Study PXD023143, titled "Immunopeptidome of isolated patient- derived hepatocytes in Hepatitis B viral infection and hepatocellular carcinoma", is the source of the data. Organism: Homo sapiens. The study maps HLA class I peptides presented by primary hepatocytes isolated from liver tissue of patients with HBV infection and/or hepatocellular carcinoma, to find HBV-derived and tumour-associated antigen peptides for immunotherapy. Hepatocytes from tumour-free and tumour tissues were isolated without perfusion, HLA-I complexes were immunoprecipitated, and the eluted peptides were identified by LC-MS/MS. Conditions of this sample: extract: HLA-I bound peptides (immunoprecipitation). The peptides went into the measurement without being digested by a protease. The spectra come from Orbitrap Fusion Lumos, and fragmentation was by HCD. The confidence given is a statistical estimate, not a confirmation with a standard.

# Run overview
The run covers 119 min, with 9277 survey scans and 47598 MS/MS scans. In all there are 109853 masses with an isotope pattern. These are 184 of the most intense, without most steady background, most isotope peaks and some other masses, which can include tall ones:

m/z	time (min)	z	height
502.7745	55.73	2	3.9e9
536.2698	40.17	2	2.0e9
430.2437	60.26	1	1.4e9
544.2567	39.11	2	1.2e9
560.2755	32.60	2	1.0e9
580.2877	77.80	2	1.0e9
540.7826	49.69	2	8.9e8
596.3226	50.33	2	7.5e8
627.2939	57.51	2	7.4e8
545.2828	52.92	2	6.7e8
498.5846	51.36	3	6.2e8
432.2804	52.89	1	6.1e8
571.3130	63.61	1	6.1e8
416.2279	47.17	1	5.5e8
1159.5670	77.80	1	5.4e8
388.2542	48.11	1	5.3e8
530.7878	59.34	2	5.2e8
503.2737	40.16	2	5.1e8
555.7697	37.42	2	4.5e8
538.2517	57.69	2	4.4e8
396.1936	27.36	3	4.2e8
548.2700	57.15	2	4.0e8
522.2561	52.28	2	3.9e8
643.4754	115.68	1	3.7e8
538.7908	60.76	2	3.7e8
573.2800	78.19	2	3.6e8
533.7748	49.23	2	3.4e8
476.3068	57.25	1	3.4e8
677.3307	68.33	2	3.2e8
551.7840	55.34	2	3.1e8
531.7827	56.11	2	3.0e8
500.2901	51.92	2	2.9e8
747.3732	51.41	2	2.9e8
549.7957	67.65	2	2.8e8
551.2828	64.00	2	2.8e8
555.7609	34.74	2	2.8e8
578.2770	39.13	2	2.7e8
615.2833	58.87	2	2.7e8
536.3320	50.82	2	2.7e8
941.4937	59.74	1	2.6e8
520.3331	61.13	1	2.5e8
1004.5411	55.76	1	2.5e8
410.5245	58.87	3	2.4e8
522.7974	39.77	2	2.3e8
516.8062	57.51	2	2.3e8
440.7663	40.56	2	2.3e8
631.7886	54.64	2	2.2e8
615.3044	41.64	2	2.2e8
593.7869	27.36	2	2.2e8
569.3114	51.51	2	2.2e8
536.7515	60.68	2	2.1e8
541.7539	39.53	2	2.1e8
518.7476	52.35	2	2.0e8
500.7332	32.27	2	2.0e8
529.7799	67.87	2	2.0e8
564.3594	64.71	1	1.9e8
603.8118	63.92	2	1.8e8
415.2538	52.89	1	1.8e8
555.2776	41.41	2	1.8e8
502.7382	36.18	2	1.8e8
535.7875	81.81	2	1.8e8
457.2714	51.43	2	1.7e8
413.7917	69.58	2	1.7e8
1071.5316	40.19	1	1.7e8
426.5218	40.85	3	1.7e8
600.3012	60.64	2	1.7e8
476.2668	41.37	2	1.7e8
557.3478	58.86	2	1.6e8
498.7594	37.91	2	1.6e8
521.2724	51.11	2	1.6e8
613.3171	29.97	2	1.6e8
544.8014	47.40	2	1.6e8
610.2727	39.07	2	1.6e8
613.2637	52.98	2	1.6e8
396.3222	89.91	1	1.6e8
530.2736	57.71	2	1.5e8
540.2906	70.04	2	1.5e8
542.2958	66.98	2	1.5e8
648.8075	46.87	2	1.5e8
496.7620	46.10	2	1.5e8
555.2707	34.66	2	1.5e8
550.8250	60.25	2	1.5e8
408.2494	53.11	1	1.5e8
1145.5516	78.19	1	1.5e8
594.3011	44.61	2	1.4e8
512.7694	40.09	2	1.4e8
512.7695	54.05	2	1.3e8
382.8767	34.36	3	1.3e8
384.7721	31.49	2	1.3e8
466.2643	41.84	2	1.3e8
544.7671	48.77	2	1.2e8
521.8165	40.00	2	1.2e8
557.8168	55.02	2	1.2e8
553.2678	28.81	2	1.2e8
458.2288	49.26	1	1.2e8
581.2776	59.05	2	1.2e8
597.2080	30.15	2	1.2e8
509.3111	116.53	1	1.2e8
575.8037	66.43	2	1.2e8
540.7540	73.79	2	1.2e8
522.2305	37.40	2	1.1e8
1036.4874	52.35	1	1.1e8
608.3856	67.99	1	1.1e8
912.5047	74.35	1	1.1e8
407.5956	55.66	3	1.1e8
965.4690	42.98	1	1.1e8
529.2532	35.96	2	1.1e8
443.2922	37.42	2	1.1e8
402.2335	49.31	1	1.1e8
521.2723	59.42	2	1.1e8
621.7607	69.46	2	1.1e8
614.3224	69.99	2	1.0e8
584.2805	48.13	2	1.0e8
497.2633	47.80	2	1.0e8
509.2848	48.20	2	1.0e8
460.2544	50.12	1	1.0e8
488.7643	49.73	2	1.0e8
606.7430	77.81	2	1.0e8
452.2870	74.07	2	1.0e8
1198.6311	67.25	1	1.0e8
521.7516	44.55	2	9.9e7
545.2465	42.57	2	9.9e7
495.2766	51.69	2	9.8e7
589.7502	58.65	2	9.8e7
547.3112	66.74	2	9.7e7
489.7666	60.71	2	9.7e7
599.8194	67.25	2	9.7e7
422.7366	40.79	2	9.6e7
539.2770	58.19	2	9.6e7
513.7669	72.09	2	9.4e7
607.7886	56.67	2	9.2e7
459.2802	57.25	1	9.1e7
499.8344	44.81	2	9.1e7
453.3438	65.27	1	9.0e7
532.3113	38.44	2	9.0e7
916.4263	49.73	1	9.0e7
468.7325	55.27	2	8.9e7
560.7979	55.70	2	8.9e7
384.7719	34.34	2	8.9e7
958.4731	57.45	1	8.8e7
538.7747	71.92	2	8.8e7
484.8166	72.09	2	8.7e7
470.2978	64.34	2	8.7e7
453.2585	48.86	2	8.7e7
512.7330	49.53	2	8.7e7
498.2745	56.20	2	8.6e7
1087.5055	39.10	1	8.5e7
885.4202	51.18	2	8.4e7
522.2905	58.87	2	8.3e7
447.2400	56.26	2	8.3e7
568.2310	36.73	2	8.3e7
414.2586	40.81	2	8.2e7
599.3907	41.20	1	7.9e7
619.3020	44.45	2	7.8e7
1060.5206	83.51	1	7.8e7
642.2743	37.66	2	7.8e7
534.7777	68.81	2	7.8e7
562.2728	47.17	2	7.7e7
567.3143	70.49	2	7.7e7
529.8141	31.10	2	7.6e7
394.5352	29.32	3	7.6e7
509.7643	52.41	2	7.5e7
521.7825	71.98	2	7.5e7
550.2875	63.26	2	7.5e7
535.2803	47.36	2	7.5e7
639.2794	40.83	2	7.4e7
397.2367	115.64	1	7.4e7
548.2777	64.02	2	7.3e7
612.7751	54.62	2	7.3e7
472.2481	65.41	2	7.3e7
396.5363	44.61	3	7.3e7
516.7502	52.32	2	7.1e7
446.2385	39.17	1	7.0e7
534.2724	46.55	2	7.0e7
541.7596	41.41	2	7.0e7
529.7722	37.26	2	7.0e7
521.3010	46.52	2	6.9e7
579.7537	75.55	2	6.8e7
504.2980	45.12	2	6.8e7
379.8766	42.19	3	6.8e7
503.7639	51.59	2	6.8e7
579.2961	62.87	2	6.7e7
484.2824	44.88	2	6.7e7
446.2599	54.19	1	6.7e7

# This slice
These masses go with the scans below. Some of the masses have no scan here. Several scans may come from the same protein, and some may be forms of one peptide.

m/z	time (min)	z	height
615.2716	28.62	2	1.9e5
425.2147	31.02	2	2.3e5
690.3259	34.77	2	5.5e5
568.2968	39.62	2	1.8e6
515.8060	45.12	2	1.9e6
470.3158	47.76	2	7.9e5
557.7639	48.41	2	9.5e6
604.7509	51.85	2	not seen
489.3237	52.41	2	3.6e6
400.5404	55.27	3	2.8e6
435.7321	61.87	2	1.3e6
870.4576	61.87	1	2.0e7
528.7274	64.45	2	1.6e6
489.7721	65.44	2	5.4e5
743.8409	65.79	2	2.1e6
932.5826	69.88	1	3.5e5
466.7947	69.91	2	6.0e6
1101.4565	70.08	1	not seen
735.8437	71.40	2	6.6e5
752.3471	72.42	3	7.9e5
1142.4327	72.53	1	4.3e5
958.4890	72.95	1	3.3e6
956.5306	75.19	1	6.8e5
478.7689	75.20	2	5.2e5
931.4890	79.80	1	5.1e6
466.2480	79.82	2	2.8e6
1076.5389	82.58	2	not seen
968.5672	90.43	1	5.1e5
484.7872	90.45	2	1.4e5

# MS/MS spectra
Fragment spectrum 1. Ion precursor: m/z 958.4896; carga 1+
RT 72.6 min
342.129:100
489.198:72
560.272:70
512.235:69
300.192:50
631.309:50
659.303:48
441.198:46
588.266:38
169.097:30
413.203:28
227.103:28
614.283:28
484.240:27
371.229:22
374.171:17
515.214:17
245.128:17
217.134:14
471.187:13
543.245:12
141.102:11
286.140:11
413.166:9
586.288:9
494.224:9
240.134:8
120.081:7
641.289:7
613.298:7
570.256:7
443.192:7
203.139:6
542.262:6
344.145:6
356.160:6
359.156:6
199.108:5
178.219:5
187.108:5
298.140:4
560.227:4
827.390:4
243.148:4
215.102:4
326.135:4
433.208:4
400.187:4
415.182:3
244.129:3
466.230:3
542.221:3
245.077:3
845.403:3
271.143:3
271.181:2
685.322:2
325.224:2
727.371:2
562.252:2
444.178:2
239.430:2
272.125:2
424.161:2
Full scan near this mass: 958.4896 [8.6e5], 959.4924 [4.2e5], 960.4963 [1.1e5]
First choice: FPEDVAPAL
Certainty: 99%
Lower-ranked matches: none
From: Complement C2 (C2, P06681)
Peak labels: y2 (203.139); y3 (300.192); y4 (371.229); b2 (245.128); b3 (374.171); b4 (489.198); b5 (588.266); b6 (659.303); b8 (827.390); b4-H2O (471.187); b5-H2O (570.256); b6-H2O (641.289); a2 (217.134); a5 (560.272); a6 (631.309); int(APA) (240.134); int(DVA) (286.140); int(EDV-H2O) (326.135); int(PED) (342.129); int(EDV) (344.145); int(EDVA) (415.182); int(PEDV) (441.198); int(PEDVA) (512.235); immonium F (120.081)

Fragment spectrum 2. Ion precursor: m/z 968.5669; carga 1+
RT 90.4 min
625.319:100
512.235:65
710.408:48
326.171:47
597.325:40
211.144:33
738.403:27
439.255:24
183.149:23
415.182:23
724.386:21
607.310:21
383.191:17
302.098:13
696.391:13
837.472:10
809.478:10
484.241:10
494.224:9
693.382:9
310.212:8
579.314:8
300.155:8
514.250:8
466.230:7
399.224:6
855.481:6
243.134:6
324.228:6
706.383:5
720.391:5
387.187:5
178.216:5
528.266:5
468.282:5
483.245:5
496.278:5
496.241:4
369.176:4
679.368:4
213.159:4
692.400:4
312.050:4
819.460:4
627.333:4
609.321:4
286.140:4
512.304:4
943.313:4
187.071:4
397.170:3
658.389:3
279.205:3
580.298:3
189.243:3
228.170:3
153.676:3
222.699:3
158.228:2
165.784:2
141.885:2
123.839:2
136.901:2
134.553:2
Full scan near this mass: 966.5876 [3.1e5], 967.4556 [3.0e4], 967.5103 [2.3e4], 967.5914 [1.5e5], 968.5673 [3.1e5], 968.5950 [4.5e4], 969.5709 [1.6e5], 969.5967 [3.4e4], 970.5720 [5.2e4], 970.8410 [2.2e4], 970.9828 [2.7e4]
First choice: LPLDGELVL
Certainty: 99%
Lower-ranked matches: none
From: Protein amnionless (AMN, Q9BXJ7)
Peak labels: y8 (855.481); b2 (211.144); b3 (324.228); b4 (439.255); b5 (496.278); b6 (625.319); b7 (738.403); b8 (837.472); y2-H2O (213.159); y5-H2O (512.304); y6-H2O (627.333); b6-H2O (607.310); b7-H2O (720.391); b8-H2O (819.460); a2 (183.149); a5 (468.282); a6 (597.325); a7 (710.408); a8 (809.478); int(LDG) (286.140); int(GEL) (300.155); int(DGE) (302.098); int(PLD) (326.171); int(PLDG) (383.191); int(GELV) (399.224); int(LDGE) (415.182); int(PLDGE) (512.235)

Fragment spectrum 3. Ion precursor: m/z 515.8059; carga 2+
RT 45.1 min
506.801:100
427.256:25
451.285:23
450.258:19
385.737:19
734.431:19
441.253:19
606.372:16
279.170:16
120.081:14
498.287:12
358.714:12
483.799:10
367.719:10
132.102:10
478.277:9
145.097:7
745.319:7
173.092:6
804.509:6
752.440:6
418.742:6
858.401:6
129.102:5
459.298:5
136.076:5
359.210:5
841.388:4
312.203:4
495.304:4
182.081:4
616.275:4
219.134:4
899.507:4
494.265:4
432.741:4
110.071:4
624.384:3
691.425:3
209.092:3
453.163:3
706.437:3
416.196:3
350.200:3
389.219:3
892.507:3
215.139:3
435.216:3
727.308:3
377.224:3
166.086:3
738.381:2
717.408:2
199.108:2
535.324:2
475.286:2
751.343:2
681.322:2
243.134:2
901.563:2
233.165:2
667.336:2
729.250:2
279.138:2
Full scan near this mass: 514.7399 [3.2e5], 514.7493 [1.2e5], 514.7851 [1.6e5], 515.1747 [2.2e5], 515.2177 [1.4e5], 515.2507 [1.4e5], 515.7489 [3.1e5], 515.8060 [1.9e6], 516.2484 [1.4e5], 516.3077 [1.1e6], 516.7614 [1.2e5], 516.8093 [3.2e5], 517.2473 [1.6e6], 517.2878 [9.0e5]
First choice: EPLRKQFL
Certainty: 99%
Lower-ranked matches: none
From: Host cell factor C1 regulator 1 (HCFC1R1, Q9NWW0)
Peak labels: y1 (132.102); y2 (279.170); y4 (535.324); y5 (691.425); y6 (804.509); y7 (901.563); y7++ (451.285); b5 (624.384); b6 (752.440); b7 (899.507); b7++ (450.258); y3-H2O (389.219); b2-H2O (209.092); b4-H2O (478.277); b5-H2O (606.372); b6-H2O (734.431); b6-H2O++ (367.719); b7-H2O++ (441.253); a2 (199.108); precursor-H2O++ (506.801); immonium F (120.081)

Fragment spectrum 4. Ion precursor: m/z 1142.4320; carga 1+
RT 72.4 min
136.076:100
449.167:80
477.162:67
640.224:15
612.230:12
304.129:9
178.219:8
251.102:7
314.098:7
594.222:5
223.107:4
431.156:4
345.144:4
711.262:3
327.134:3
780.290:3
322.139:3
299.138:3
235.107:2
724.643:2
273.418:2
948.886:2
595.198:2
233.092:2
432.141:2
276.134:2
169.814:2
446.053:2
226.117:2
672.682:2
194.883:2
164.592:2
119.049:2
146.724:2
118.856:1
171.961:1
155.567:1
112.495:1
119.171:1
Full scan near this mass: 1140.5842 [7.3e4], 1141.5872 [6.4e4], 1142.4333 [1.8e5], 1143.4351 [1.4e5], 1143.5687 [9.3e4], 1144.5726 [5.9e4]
First choice: (-17.03)-QSDYYASYY
Certainty: 99%
Lower-ranked matches: none
From: Protein transport protein Sec16A (SEC16A, O15027)
Peak labels: y2 (345.144); b3 (314.098); b4 (477.162); b5 (640.224); b6 (711.262); y2-H2O (327.134); b7-H2O (780.290); a4 (449.167); a5 (612.230); int(SY-CO) (223.107); int(SY-H2O) (233.092); int(YA) (235.107); int(SY) (251.102); int(YAS-H2O) (304.129); int(YAS) (322.139); immonium Y (136.076)

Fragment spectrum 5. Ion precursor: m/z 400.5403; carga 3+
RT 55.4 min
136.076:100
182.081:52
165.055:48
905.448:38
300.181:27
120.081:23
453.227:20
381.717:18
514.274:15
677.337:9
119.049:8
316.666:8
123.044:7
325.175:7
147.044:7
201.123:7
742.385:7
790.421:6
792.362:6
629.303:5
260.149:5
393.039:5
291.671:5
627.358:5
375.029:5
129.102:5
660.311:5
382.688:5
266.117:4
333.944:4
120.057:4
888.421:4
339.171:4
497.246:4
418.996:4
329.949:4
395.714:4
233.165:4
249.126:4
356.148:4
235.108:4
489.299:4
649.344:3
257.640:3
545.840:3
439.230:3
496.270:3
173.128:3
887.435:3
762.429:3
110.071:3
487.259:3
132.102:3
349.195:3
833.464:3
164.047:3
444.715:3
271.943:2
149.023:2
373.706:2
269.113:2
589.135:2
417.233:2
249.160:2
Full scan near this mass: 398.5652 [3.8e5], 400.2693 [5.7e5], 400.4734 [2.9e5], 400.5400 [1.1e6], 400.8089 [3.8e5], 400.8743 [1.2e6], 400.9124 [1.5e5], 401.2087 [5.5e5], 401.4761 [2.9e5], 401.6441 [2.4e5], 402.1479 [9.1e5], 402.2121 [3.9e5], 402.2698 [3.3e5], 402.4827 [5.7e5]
First choice: KRNDYLDIY
Certainty: 99%
Lower-ranked matches: none
From: Complement C2 (C2, P06681)
Peak labels: y1 (182.081); b4 (514.274); b4++ (257.640); b5 (677.337); b5++ (339.171); b6 (790.421); b6++ (395.714); b7 (905.448); b7++ (453.227); b4-NH3 (497.246); b4-NH3++ (249.126); b5-NH3 (660.311); b7-H2O (887.435); b7-NH3 (888.421); b7-NH3++ (444.715); a5 (649.344); a6 (762.429); immonium Y (136.076)

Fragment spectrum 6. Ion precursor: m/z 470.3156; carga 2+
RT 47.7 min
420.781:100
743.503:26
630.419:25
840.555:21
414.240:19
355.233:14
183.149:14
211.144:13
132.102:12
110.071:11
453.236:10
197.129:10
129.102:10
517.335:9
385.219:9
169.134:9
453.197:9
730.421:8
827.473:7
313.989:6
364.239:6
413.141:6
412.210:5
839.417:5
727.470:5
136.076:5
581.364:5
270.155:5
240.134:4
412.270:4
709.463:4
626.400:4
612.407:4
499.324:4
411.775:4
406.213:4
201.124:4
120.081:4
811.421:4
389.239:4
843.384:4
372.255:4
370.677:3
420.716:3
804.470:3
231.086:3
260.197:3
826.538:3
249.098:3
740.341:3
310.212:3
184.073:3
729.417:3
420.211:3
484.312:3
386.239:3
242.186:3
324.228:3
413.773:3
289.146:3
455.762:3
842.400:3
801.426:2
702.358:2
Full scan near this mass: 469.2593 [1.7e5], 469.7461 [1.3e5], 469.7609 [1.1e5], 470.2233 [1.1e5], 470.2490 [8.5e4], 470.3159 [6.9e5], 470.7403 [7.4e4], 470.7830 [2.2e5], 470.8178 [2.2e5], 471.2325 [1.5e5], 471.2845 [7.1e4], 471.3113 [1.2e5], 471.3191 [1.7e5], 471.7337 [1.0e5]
First choice: VPLIKEKL
Certainty: 99%
Lower-ranked matches: none
From: Thymidylate kinase (DTYMK, P23919)
Peak labels: y1 (132.102); y2 (260.197); y3 (389.239); y4 (517.335); y5 (630.419); y6 (743.503); y6++ (372.255); y7 (840.555); y7++ (420.781); b2 (197.129); b3 (310.212); y2-H2O (242.186); y4-H2O (499.324); y5-H2O (612.407); y7-H2O++ (411.775); y7-NH3++ (412.270); a2 (169.134); int(PL-CO) (183.149); int(PL) (211.144); int(PLI) (324.228); int(KEK) (386.239); int(LIKE) (484.312); int(PLIKE) (581.364); int(PLIKEK) (709.463)

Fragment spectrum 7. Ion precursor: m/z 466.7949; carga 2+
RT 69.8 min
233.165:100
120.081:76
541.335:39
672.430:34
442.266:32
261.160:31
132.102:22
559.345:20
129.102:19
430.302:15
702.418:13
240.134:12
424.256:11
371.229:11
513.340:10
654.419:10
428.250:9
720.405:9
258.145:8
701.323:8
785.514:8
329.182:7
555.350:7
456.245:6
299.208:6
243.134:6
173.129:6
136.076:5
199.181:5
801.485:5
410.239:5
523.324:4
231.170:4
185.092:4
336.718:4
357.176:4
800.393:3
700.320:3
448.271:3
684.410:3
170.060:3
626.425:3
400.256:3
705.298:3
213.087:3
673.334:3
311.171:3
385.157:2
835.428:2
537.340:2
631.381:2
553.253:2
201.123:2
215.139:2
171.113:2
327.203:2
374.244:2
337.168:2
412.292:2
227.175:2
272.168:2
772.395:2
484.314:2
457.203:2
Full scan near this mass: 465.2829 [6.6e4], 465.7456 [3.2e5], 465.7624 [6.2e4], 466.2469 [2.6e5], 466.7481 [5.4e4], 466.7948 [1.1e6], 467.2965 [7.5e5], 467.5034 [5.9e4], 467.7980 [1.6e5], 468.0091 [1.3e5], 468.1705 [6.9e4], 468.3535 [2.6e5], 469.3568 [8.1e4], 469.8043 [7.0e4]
First choice: FLIEKAVI
Certainty: 99%
Lower-ranked matches: none
From: Complement C2 (C2, P06681)
Peak labels: y1 (132.102); y2 (231.170); y4 (430.302); y5 (559.345); y6 (672.430); y6++ (336.718); y7 (785.514); b2 (261.160); b3 (374.244); b5 (631.381); b6 (702.418); b7 (801.485); y4-H2O (412.292); y5-H2O (541.335); y6-H2O (654.419); b6-H2O (684.410); a2 (233.165); int(AV) (171.113); int(LI-CO) (199.181); int(IE-CO) (215.139); int(LI) (227.175); int(EK-H2O) (240.134); int(IE) (243.134); int(EK) (258.145); int(KAV) (299.208); int(EKA-H2O) (311.171); int(EKA) (329.182); int(IEK) (371.229); int(EKAV) (428.250); int(IEKA) (442.266); int(LIEK) (484.314); immonium F (120.081)

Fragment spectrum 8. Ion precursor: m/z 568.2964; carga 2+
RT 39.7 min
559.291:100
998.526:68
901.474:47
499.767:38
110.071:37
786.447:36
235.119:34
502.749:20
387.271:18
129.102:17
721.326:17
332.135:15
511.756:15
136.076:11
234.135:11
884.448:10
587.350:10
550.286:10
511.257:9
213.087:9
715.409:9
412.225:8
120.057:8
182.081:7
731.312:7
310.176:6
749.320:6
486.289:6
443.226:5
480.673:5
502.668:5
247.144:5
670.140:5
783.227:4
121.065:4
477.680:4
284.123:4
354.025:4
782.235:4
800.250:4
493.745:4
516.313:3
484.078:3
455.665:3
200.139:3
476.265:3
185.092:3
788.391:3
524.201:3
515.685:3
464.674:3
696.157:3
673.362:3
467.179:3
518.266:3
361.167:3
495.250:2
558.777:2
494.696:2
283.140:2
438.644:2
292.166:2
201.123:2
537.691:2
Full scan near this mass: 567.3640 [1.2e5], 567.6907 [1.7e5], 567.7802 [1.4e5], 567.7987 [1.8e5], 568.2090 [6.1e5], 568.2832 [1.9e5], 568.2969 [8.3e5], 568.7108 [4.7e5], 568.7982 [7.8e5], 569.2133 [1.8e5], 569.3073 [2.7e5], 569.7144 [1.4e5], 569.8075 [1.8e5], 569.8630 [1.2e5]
First choice: HPDAQAEVRL
Certainty: 99%
Lower-ranked matches: none
From: Basal cell adhesion molecule (BCAM, P50895)
Peak labels: y3 (387.271); y4 (516.313); y5 (587.350); y6 (715.409); y7 (786.447); y8 (901.474); y9 (998.526); y9++ (499.767); b2 (235.119); b7 (749.320); b9++ (502.749); y8-NH3 (884.448); b3-H2O (332.135); b7-H2O (731.312); b9-H2O++ (493.745); a7 (721.326); precursor-H2O++ (559.291); int(PD-CO) (185.092); int(PD) (213.087); int(PDA) (284.123); immonium H (110.071)

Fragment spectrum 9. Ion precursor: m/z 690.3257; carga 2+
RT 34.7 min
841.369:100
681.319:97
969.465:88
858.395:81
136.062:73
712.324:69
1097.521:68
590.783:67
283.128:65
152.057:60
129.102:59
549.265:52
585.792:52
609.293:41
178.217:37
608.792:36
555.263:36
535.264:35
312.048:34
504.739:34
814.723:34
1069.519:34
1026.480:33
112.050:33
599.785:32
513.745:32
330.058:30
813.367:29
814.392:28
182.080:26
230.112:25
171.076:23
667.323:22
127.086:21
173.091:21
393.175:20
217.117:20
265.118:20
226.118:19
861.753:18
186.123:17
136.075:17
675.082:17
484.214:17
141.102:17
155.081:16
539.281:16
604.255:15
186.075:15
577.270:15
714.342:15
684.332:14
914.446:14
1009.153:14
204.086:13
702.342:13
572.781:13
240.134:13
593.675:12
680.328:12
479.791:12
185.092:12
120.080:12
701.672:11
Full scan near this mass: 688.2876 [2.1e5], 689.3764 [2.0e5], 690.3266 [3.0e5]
First choice: (-17.03)-QSERVEEKGATY
Certainty: 99%
Lower-ranked matches: none
From: LIM domain only protein 7 (LMO7, Q8WWI1)
Peak labels: y1 (182.080); y2 (283.128); y5 (539.281); b4 (484.214); b6 (712.324); b7 (841.369); b8 (969.465); b9 (1026.480); b9++ (513.745); b10 (1097.521); b10++ (549.265); b11++ (599.785); y2-H2O (265.118); y4-H2O (393.175); b9-H2O++ (504.739); b11-H2O++ (590.783); a2 (171.076); a6 (684.332); a7 (813.367); a10 (1069.519); precursor-H2O++ (681.319); int(AT-H2O) (155.081); int(AT) (173.091); int(KG) (186.123); int(GAT) (230.112); immonium Y (136.075)

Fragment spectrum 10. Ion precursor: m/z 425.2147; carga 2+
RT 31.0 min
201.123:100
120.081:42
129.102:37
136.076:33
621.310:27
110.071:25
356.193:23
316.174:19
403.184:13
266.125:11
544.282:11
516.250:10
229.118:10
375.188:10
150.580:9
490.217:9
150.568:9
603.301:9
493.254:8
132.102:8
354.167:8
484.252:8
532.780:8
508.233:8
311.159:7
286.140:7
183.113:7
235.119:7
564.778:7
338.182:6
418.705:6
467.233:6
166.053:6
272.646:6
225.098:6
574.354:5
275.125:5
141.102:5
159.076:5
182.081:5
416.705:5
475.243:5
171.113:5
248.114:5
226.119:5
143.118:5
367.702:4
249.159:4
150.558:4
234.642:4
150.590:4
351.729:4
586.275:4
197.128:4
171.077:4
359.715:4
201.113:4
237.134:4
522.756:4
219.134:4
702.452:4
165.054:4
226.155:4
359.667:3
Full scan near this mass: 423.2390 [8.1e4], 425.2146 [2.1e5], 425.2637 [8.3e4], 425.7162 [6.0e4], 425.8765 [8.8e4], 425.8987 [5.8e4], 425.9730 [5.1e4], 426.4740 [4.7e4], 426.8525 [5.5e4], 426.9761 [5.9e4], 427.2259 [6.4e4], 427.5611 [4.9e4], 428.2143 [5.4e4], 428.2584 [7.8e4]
First choice: DLGAHHSL
Certainty: 99%
Lower-ranked matches: none
From: Protein NLRC5 (NLRC5, Q86WI3)
Peak labels: y1 (132.102); y2 (219.134); y3 (356.193); y4 (493.254); y6 (621.310); y6++ (311.159); y7++ (367.702); b2 (229.118); b3 (286.140); b7++ (359.667); y3-H2O (338.182); y4-H2O (475.243); y6-H2O (603.301); a2 (201.123); precursor-NH3++ (416.705); int(GAH) (266.125); int(GAHH) (403.184); immonium H (110.071)

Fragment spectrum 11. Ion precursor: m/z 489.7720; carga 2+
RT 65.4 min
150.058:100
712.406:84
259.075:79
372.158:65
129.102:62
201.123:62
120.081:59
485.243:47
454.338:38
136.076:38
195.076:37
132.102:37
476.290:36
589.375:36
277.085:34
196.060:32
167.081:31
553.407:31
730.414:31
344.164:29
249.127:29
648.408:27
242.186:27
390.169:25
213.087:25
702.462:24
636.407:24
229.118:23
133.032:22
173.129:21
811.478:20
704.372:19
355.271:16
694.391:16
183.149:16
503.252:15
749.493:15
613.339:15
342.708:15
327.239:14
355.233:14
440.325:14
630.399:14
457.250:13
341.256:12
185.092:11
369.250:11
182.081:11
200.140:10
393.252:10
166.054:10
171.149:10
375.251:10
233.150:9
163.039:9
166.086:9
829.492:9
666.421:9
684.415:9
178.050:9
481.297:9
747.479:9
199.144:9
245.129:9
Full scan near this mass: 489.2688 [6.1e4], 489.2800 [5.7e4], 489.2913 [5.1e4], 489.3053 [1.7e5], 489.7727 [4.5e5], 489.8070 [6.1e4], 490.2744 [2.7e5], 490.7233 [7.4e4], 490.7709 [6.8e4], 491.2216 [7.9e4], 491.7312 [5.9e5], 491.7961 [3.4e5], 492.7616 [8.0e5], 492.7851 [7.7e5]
First choice: EM(+15.99)ILKVVM
Certainty: 99%
Lower-ranked matches: none
From: Vacuolar protein sorting-associated protein 53 homolog (VPS53, Q5VIR6)
Peak labels: y1 (150.058); y2 (249.127); y4 (476.290); y5 (589.375); y6 (702.462); b2 (277.085); b3 (390.169); b4 (503.252); b6 (730.414); b7 (829.492); b2-CH4SO (213.087); b2-H2O (259.075); b3-H2O (372.158); b4-H2O (485.243); b5-H2O (613.339); b6-CH4SO (666.421); b6-H2O (712.406); b7-H2O (811.478); int(KVV) (327.239); int(LKV) (341.256); int(ILK) (355.271); int(LKVV) (440.325); int(ILKV) (454.338)

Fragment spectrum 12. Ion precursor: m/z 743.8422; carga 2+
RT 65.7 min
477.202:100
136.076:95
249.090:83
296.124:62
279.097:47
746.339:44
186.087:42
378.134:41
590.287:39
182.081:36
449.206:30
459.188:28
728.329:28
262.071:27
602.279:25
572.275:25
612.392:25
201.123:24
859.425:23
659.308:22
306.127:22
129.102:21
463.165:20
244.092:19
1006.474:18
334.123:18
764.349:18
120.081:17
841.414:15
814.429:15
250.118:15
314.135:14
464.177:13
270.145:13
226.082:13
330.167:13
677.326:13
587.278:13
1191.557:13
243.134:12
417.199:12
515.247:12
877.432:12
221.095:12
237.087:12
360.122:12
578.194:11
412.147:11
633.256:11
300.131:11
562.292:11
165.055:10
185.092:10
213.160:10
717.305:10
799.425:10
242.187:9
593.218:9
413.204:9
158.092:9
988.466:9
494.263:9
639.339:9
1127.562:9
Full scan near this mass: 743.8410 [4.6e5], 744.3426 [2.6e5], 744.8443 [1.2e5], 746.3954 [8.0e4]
First choice: M(+15.99)TEVISSLENANY
Certainty: 99%
Lower-ranked matches: none
From: Complement C2 (C2, P06681)
Peak labels: y1 (182.081); y2 (296.124); b2 (249.090); b3 (378.134); b4 (477.202); b5 (590.287); b7 (764.349); b8 (877.432); b9 (1006.474); b11 (1191.557); y2-NH3 (279.097); y4-NH3 (464.177); y5-NH3 (593.218); b2-CH4SO (185.092); b3-CH4SO (314.135); b3-H2O (360.122); b4-CH4SO (413.204); b4-H2O (459.188); b5-H2O (572.275); b6-H2O (659.308); b7-H2O (746.339); b8-H2O (859.425); b9-H2O (988.466); b11-CH4SO (1127.562); a2 (221.095); a4 (449.206); a5 (562.292); int(NA-CO) (158.092); int(NA) (186.087); int(IS) (201.123); int(VI) (213.160); int(EN-H2O) (226.082); int(LE) (243.134); int(EN) (244.092); int(NAN) (300.131); int(TEV) (330.167); int(SSLE) (417.199); immonium Y (136.076)

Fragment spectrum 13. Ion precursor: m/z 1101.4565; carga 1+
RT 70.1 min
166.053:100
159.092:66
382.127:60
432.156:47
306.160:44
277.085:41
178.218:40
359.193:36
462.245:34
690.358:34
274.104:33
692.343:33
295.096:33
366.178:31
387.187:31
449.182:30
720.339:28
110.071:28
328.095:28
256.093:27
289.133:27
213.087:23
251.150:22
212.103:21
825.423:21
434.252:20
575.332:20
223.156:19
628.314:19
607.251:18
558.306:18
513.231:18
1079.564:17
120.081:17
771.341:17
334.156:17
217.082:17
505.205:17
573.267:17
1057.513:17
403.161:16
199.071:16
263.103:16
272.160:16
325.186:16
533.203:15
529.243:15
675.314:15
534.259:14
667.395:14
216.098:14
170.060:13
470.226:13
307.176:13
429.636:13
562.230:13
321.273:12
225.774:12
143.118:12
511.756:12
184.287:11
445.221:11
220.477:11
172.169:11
First choice: WFDTGLSEM(+15.99)
Certainty: 99%
Lower-ranked matches: none
From: Alpha-crystallin B chain (CRYAB, P02511)
Peak labels: y1 (166.053); y2 (295.096); y3 (382.127); b2 (334.156); b3 (449.182); b5 (607.251); b6 (720.339); y2-H2O (277.085); a2 (306.160); a6 (692.343); int(DTG-H2O) (256.093); int(TGL) (272.160); int(DTG) (274.104); int(TGLS) (359.193); int(DTGL) (387.187); immonium F (120.081); immonium W (159.092)

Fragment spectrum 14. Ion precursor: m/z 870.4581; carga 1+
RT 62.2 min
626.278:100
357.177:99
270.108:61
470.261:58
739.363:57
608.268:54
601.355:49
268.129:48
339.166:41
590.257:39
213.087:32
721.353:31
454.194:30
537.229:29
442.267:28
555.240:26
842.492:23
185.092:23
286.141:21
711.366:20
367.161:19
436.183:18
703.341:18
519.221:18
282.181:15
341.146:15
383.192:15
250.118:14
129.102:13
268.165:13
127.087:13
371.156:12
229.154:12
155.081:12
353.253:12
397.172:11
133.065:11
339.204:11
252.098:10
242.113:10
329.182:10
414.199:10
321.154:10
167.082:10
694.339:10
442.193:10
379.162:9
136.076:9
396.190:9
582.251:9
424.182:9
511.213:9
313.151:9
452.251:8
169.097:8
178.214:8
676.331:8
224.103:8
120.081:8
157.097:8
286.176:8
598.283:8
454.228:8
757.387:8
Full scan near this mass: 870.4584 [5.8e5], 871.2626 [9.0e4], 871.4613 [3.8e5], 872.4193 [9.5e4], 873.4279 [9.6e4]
First choice: GPDPSTAIL
Certainty: 99%
Lower-ranked matches: none
From: Microsomal glutathione S-transferase 1 (MGST1, P10620)
Peak labels: y6 (601.355); b2 (155.081); b3 (270.108); b4 (367.161); b5 (454.194); b6 (555.240); b7 (626.278); b8 (739.363); b5-H2O (436.183); b6-H2O (537.229); b7-H2O (608.268); b8-H2O (721.353); a2 (127.087); a3 (242.113); a4 (339.166); a7 (598.283); a8 (711.366); int(PST-H2O) (268.129); int(TAI-H2O) (268.165); int(PST) (286.141); int(TAI) (286.176); int(PSTA) (357.177); int(PDPS) (397.172); int(PSTAI) (470.261)

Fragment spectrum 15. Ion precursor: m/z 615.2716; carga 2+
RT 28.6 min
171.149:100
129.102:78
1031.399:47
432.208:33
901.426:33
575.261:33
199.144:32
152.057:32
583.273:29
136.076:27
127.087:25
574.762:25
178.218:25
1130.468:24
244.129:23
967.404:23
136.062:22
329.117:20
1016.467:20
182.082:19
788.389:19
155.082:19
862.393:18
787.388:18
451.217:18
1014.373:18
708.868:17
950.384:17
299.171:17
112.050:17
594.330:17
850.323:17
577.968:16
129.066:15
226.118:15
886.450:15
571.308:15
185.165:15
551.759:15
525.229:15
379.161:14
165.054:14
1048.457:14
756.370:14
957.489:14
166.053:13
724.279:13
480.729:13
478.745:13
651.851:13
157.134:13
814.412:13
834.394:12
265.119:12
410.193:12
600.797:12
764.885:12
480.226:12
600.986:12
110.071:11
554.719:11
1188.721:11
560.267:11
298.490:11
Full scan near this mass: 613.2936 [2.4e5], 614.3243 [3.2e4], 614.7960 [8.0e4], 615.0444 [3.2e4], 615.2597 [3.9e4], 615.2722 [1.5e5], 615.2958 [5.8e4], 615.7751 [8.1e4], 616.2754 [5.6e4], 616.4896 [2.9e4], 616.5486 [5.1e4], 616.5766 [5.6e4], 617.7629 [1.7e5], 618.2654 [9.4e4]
First choice: VVDKETDNM(+15.99)Y
Certainty: 99%
Lower-ranked matches: none
From: Na(+)/H(+) exchange regulatory cofactor NHE-RF3 (PDZK1, Q5T2W1) (or a close relative)
Peak labels: y1 (182.082); y2 (329.117); y8 (1031.399); y9 (1130.468); b2 (199.144); b5 (571.308); b7 (787.388); b8 (901.426); b8++ (451.217); b9 (1048.457); y2-CH4SO (265.119); y3-CH4SO (379.161); y6-CH4SO (724.279); y8-CH4SO (967.404); y8-NH3 (1014.373); a2 (171.149); precursor-CH4SO++ (583.273); immonium Y (136.076)

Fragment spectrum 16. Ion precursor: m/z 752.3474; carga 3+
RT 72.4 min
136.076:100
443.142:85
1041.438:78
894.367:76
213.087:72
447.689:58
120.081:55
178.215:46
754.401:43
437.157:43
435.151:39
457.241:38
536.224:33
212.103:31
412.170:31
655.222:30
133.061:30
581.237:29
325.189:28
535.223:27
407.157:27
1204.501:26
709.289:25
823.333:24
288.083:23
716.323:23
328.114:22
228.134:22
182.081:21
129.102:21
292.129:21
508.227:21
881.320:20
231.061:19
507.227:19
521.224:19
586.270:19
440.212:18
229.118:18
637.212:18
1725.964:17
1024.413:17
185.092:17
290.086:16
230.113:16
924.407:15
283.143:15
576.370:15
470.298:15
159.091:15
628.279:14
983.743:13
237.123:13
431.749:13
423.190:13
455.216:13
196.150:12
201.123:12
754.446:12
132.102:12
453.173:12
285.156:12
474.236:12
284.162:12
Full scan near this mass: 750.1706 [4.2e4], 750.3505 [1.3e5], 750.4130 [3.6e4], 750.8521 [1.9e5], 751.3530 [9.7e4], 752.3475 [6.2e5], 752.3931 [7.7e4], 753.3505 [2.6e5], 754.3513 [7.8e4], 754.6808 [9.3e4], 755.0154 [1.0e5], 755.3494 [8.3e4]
First choice: no confident match

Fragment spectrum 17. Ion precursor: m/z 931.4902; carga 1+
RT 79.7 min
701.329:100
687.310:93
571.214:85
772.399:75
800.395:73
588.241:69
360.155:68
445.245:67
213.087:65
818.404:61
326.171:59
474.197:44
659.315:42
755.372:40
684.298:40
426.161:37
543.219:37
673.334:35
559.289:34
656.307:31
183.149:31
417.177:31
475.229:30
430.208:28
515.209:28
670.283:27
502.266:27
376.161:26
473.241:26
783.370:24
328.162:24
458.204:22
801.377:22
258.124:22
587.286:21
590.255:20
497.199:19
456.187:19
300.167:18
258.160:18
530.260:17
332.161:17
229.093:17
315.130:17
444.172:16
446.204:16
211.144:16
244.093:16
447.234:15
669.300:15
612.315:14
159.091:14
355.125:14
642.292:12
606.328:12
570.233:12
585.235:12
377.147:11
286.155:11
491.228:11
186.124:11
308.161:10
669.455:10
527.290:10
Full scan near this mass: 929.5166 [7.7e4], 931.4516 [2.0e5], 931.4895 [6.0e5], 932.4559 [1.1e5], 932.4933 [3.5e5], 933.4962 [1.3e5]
First choice: PDFGGNVLL
Certainty: 90%
Lower-ranked matches: none
Peak labels: b2 (213.087); b3 (360.155); b4 (417.177); b5 (474.197); b6 (588.241); b7 (687.310); b8 (800.395); b5-H2O (456.187); b6-H2O (570.233); b6-NH3 (571.214); b7-H2O (669.300); b7-NH3 (670.283); b8-NH3 (783.370); a3 (332.161); a5 (446.204); a7 (659.315); a8 (772.399); int(GGN) (229.093); int(GGNV) (328.162); int(FGGN) (376.161); int(DFGG) (377.147)

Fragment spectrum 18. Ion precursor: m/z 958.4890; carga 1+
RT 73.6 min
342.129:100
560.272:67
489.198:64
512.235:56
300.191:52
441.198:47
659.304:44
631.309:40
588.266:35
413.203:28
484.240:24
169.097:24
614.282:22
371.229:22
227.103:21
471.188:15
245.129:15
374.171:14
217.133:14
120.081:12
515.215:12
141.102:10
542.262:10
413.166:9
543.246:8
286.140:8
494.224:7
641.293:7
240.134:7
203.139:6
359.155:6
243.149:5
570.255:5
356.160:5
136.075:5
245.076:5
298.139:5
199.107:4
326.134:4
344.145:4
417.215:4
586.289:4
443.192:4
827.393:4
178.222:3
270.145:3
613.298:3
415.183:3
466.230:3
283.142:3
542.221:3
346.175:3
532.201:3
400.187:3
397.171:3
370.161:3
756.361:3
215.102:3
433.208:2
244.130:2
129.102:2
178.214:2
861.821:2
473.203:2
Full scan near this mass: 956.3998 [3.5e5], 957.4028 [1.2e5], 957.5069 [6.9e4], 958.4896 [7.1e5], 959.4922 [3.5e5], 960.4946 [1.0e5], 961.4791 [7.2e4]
The same precursor as scan 1. Shared peaks include scan 1's b3, b4, b5, b6, b8, y2, y3 and y4.
First choice: FPEDVAPAL
Certainty: 99%
Lower-ranked matches: none
From: Complement C2 (C2, P06681)
Peak labels: y2 (203.139); y3 (300.191); y4 (371.229); b2 (245.129); b3 (374.171); b4 (489.198); b5 (588.266); b6 (659.304); b7 (756.361); b8 (827.393); b4-H2O (471.188); b5-H2O (570.255); b6-H2O (641.293); a2 (217.133); a3 (346.175); a5 (560.272); a6 (631.309); int(APA) (240.134); int(DVA) (286.140); int(EDV-H2O) (326.134); int(PED) (342.129); int(EDV) (344.145); int(EDVA) (415.183); int(PEDV) (441.198); int(PEDVA) (512.235); immonium F (120.081)

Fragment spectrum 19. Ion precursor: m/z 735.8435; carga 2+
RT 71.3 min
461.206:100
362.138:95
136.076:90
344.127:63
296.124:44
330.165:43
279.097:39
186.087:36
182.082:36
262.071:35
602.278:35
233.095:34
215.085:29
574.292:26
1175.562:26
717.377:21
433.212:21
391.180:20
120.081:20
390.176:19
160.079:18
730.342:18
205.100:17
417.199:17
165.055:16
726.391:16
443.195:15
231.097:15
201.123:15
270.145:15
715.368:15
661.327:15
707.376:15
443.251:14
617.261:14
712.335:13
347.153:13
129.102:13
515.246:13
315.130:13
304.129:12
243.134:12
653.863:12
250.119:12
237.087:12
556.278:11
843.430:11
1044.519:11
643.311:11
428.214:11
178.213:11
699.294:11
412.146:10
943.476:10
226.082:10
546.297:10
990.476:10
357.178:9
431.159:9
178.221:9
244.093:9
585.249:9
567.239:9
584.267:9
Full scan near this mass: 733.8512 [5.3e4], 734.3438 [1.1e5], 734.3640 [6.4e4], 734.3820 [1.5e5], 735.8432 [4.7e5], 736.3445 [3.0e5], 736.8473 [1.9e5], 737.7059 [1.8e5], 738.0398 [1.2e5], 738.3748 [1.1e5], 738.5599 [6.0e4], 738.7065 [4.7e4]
Compared with scan 12, the neutral mass is about 16.00 Da lighter. Shared peaks include scan 12's y1 and y2. Shifted by that mass: scan 12's b2 to 233.095, b3 to 362.138, b4 to 461.206, b5 to 574.292, b9 to 990.476.
First choice: MTEVISSLENANY
Certainty: 99%
Lower-ranked matches: none
From: Complement C2 (C2, P06681)
Peak labels: y1 (182.082); y2 (296.124); b2 (233.095); b3 (362.138); b4 (461.206); b5 (574.292); b6 (661.327); b9 (990.476); b11 (1175.562); y2-NH3 (279.097); b2-H2O (215.085); b3-H2O (344.127); b4-H2O (443.195); b5-H2O (556.278); b6-H2O (643.311); b7-H2O (730.342); b8-H2O (843.430); a2 (205.100); a4 (433.212); a5 (546.297); int(NA) (186.087); int(IS) (201.123); int(EN-H2O) (226.082); int(TE) (231.097); int(LE) (243.134); int(EN) (244.093); int(ENA) (315.130); int(TEV) (330.165); int(LEN) (357.178); int(SSLE) (417.199); int(LENA) (428.214); int(TEVI) (443.251); immonium Y (136.076)

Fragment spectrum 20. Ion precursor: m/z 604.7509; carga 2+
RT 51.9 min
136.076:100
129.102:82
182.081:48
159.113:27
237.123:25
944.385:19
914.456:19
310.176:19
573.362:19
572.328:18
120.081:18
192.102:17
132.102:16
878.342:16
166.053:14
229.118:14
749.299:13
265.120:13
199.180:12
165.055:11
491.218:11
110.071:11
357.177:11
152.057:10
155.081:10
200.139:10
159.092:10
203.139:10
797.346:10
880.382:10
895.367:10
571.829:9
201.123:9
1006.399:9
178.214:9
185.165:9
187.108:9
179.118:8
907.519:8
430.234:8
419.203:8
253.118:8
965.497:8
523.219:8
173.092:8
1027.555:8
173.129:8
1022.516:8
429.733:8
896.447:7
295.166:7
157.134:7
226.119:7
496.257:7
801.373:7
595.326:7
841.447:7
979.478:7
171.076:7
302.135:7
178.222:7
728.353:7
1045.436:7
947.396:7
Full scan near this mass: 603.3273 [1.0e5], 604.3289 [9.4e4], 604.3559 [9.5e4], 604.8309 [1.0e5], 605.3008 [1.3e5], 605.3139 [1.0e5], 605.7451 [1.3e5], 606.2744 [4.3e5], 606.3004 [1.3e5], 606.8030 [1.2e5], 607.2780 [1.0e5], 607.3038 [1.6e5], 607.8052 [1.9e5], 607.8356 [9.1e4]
First choice: YTM(+15.99)DDAWKY
Certainty: 99%
Lower-ranked matches: none
From: LIM domain only protein 7 (LMO7, Q8WWI1)
Peak labels: y1 (182.081); y2 (310.176); y3 (496.257); y6 (797.346); y7 (944.385); y8 (1045.436); y8++ (523.219); b2 (265.120); y7-CH4SO (880.382); a2 (237.123); immonium Y (136.076); immonium W (159.092)
Likely also present: YPTEEEEQAL (2+), giving y1 (132.102); y2 (203.139); b4 (491.218); b6 (749.299); b7 (878.342); b8 (1006.399)

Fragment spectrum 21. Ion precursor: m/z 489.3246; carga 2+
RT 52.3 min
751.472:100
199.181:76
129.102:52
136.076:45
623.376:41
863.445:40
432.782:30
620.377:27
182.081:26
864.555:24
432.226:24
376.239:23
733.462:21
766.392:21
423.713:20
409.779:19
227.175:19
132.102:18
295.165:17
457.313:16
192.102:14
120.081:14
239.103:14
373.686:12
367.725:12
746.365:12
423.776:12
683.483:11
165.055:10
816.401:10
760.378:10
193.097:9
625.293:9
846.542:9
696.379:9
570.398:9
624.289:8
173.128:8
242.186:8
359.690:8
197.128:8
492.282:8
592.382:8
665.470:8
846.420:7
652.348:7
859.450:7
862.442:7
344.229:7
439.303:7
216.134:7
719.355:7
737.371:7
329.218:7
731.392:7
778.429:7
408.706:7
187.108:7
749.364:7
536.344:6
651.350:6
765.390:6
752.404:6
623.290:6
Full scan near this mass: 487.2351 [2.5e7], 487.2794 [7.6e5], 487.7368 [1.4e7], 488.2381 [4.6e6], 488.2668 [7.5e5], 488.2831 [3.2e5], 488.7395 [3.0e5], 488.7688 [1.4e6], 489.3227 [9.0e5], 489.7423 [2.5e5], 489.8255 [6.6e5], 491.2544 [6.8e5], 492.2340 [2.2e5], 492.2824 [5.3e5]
First choice: LLKSKLYL
Certainty: 98%
Lower-ranked matches: none
From: Microsomal glutathione S-transferase 1 (MGST1, P10620)
Peak labels: y1 (132.102); y2 (295.165); y4 (536.344); y5 (623.376); y6 (751.472); y6++ (376.239); y7 (864.555); y7++ (432.782); b2 (227.175); b5 (570.398); b6 (683.483); b7 (846.542); b7++ (423.776); y6-H2O (733.462); y6-NH3++ (367.725); b6-H2O (665.470); a2 (199.181); int(KS) (216.134); int(LK) (242.186); int(LKS) (329.218); int(KSK) (344.229); int(LKSK) (457.313); int(SKLY) (492.282); immonium Y (136.076)

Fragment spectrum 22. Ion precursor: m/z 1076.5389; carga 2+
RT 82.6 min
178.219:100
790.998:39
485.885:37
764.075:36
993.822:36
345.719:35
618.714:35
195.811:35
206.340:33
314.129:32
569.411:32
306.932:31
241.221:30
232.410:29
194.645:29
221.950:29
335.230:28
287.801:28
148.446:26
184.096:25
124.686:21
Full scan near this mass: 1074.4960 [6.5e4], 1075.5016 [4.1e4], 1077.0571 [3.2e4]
First choice: unidentified

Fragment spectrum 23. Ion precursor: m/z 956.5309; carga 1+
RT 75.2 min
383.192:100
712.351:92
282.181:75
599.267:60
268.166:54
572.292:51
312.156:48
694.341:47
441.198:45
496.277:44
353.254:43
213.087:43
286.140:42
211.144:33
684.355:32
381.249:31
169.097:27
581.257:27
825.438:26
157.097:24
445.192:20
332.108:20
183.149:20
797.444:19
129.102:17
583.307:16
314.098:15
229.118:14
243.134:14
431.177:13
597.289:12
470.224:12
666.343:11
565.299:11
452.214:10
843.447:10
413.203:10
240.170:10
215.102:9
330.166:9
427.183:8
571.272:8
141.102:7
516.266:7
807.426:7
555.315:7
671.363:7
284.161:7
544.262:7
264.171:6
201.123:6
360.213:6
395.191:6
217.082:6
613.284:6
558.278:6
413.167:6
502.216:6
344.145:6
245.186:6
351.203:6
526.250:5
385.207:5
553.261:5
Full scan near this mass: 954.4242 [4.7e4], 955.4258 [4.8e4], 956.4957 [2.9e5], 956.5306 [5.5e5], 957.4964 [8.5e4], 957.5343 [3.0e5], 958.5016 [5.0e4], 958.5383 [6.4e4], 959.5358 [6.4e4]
First choice: LPAVDSEIL
Certainty: 99%
Lower-ranked matches: none
From: UBX domain-containing protein 7 (UBXN7, O94888)
Peak labels: y2 (245.186); y8 (843.447); b2 (211.144); b3 (282.181); b4 (381.249); b5 (496.277); b6 (583.307); b7 (712.351); b8 (825.438); y5-H2O (558.278); b6-H2O (565.299); b7-H2O (694.341); b8-H2O (807.426); a2 (183.149); a4 (353.254); a6 (555.315); a7 (684.355); a8 (797.444); int(PAV) (268.166); int(SEI-H2O) (312.156); int(DSE-H2O) (314.098); int(SEI) (330.166); int(DSE) (332.108); int(PAVD) (383.192); int(VDSE) (431.177); int(DSEI) (445.192); int(PAVDS) (470.224); int(PAVDSE) (599.267)
Likely also present: GVEVPDVEL (1+), giving b2 (157.097); b3 (286.140); y3 (360.213); b4 (385.207); y5 (572.292); b6 (597.289); y6 (671.363)

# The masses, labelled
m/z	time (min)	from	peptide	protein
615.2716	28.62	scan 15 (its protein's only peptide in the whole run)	VVDKETDNM(+15.99)Y	PDZK1 (or a close relative) (rests on one peptide)
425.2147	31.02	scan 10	DLGAHHSL	NLRC5
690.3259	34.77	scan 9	(-17.03)-QSERVEEKGATY	LMO7
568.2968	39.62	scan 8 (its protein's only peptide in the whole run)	HPDAQAEVRL	BCAM (rests on one peptide)
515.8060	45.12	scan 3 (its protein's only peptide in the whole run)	EPLRKQFL	HCFC1R1 (rests on one peptide)
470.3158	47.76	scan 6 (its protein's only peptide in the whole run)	VPLIKEKL	DTYMK (rests on one peptide)
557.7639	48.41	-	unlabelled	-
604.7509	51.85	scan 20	YTM(+15.99)DDAWKY	LMO7
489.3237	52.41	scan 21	LLKSKLYL	MGST1
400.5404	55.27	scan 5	KRNDYLDIY	C2
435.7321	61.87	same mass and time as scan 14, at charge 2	GPDPSTAIL	MGST1
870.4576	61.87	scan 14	GPDPSTAIL	MGST1
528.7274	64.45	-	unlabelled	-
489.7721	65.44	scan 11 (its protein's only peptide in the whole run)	EM(+15.99)ILKVVM	VPS53 (rests on one peptide)
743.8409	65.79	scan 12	M(+15.99)TEVISSLENANY	C2
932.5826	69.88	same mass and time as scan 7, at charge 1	FLIEKAVI	C2
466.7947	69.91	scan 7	FLIEKAVI	C2
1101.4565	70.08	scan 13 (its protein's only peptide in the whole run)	WFDTGLSEM(+15.99)	CRYAB (rests on one peptide)
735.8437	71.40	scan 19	MTEVISSLENANY	C2
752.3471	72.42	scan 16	unlabelled	-
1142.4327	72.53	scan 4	(-17.03)-QSDYYASYY	SEC16A
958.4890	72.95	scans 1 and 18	FPEDVAPAL	C2
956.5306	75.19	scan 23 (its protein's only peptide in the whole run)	LPAVDSEIL	UBXN7 (rests on one peptide)
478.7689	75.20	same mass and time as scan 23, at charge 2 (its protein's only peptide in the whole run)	LPAVDSEIL	UBXN7 (rests on one peptide)
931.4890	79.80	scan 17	PDFGGNVLL	-
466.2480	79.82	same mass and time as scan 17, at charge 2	PDFGGNVLL	-
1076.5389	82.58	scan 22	unlabelled	-
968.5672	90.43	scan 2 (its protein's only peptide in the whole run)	LPLDGELVL	AMN (rests on one peptide)
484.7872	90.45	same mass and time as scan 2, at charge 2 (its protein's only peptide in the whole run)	LPLDGELVL	AMN (rests on one peptide)

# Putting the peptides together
- Scans 1, 5, 7, 12, 18 and 19: 4 peptides of Complement C2 (C2, P06681). These scans cover residues 212-220, 316-328, 401-409 and 533-540 of its 752 residues.
- Scans 9 and 20: 2 peptides of LIM domain only protein 7 (LMO7, Q8WWI1). These scans cover residues 827-838 and 931-939 of its 1683 residues.
- Scans 14 and 21: 2 peptides of Microsomal glutathione S-transferase 1 (MGST1, P10620). These scans cover residues 97-105 and 148-155 of its 155 residues.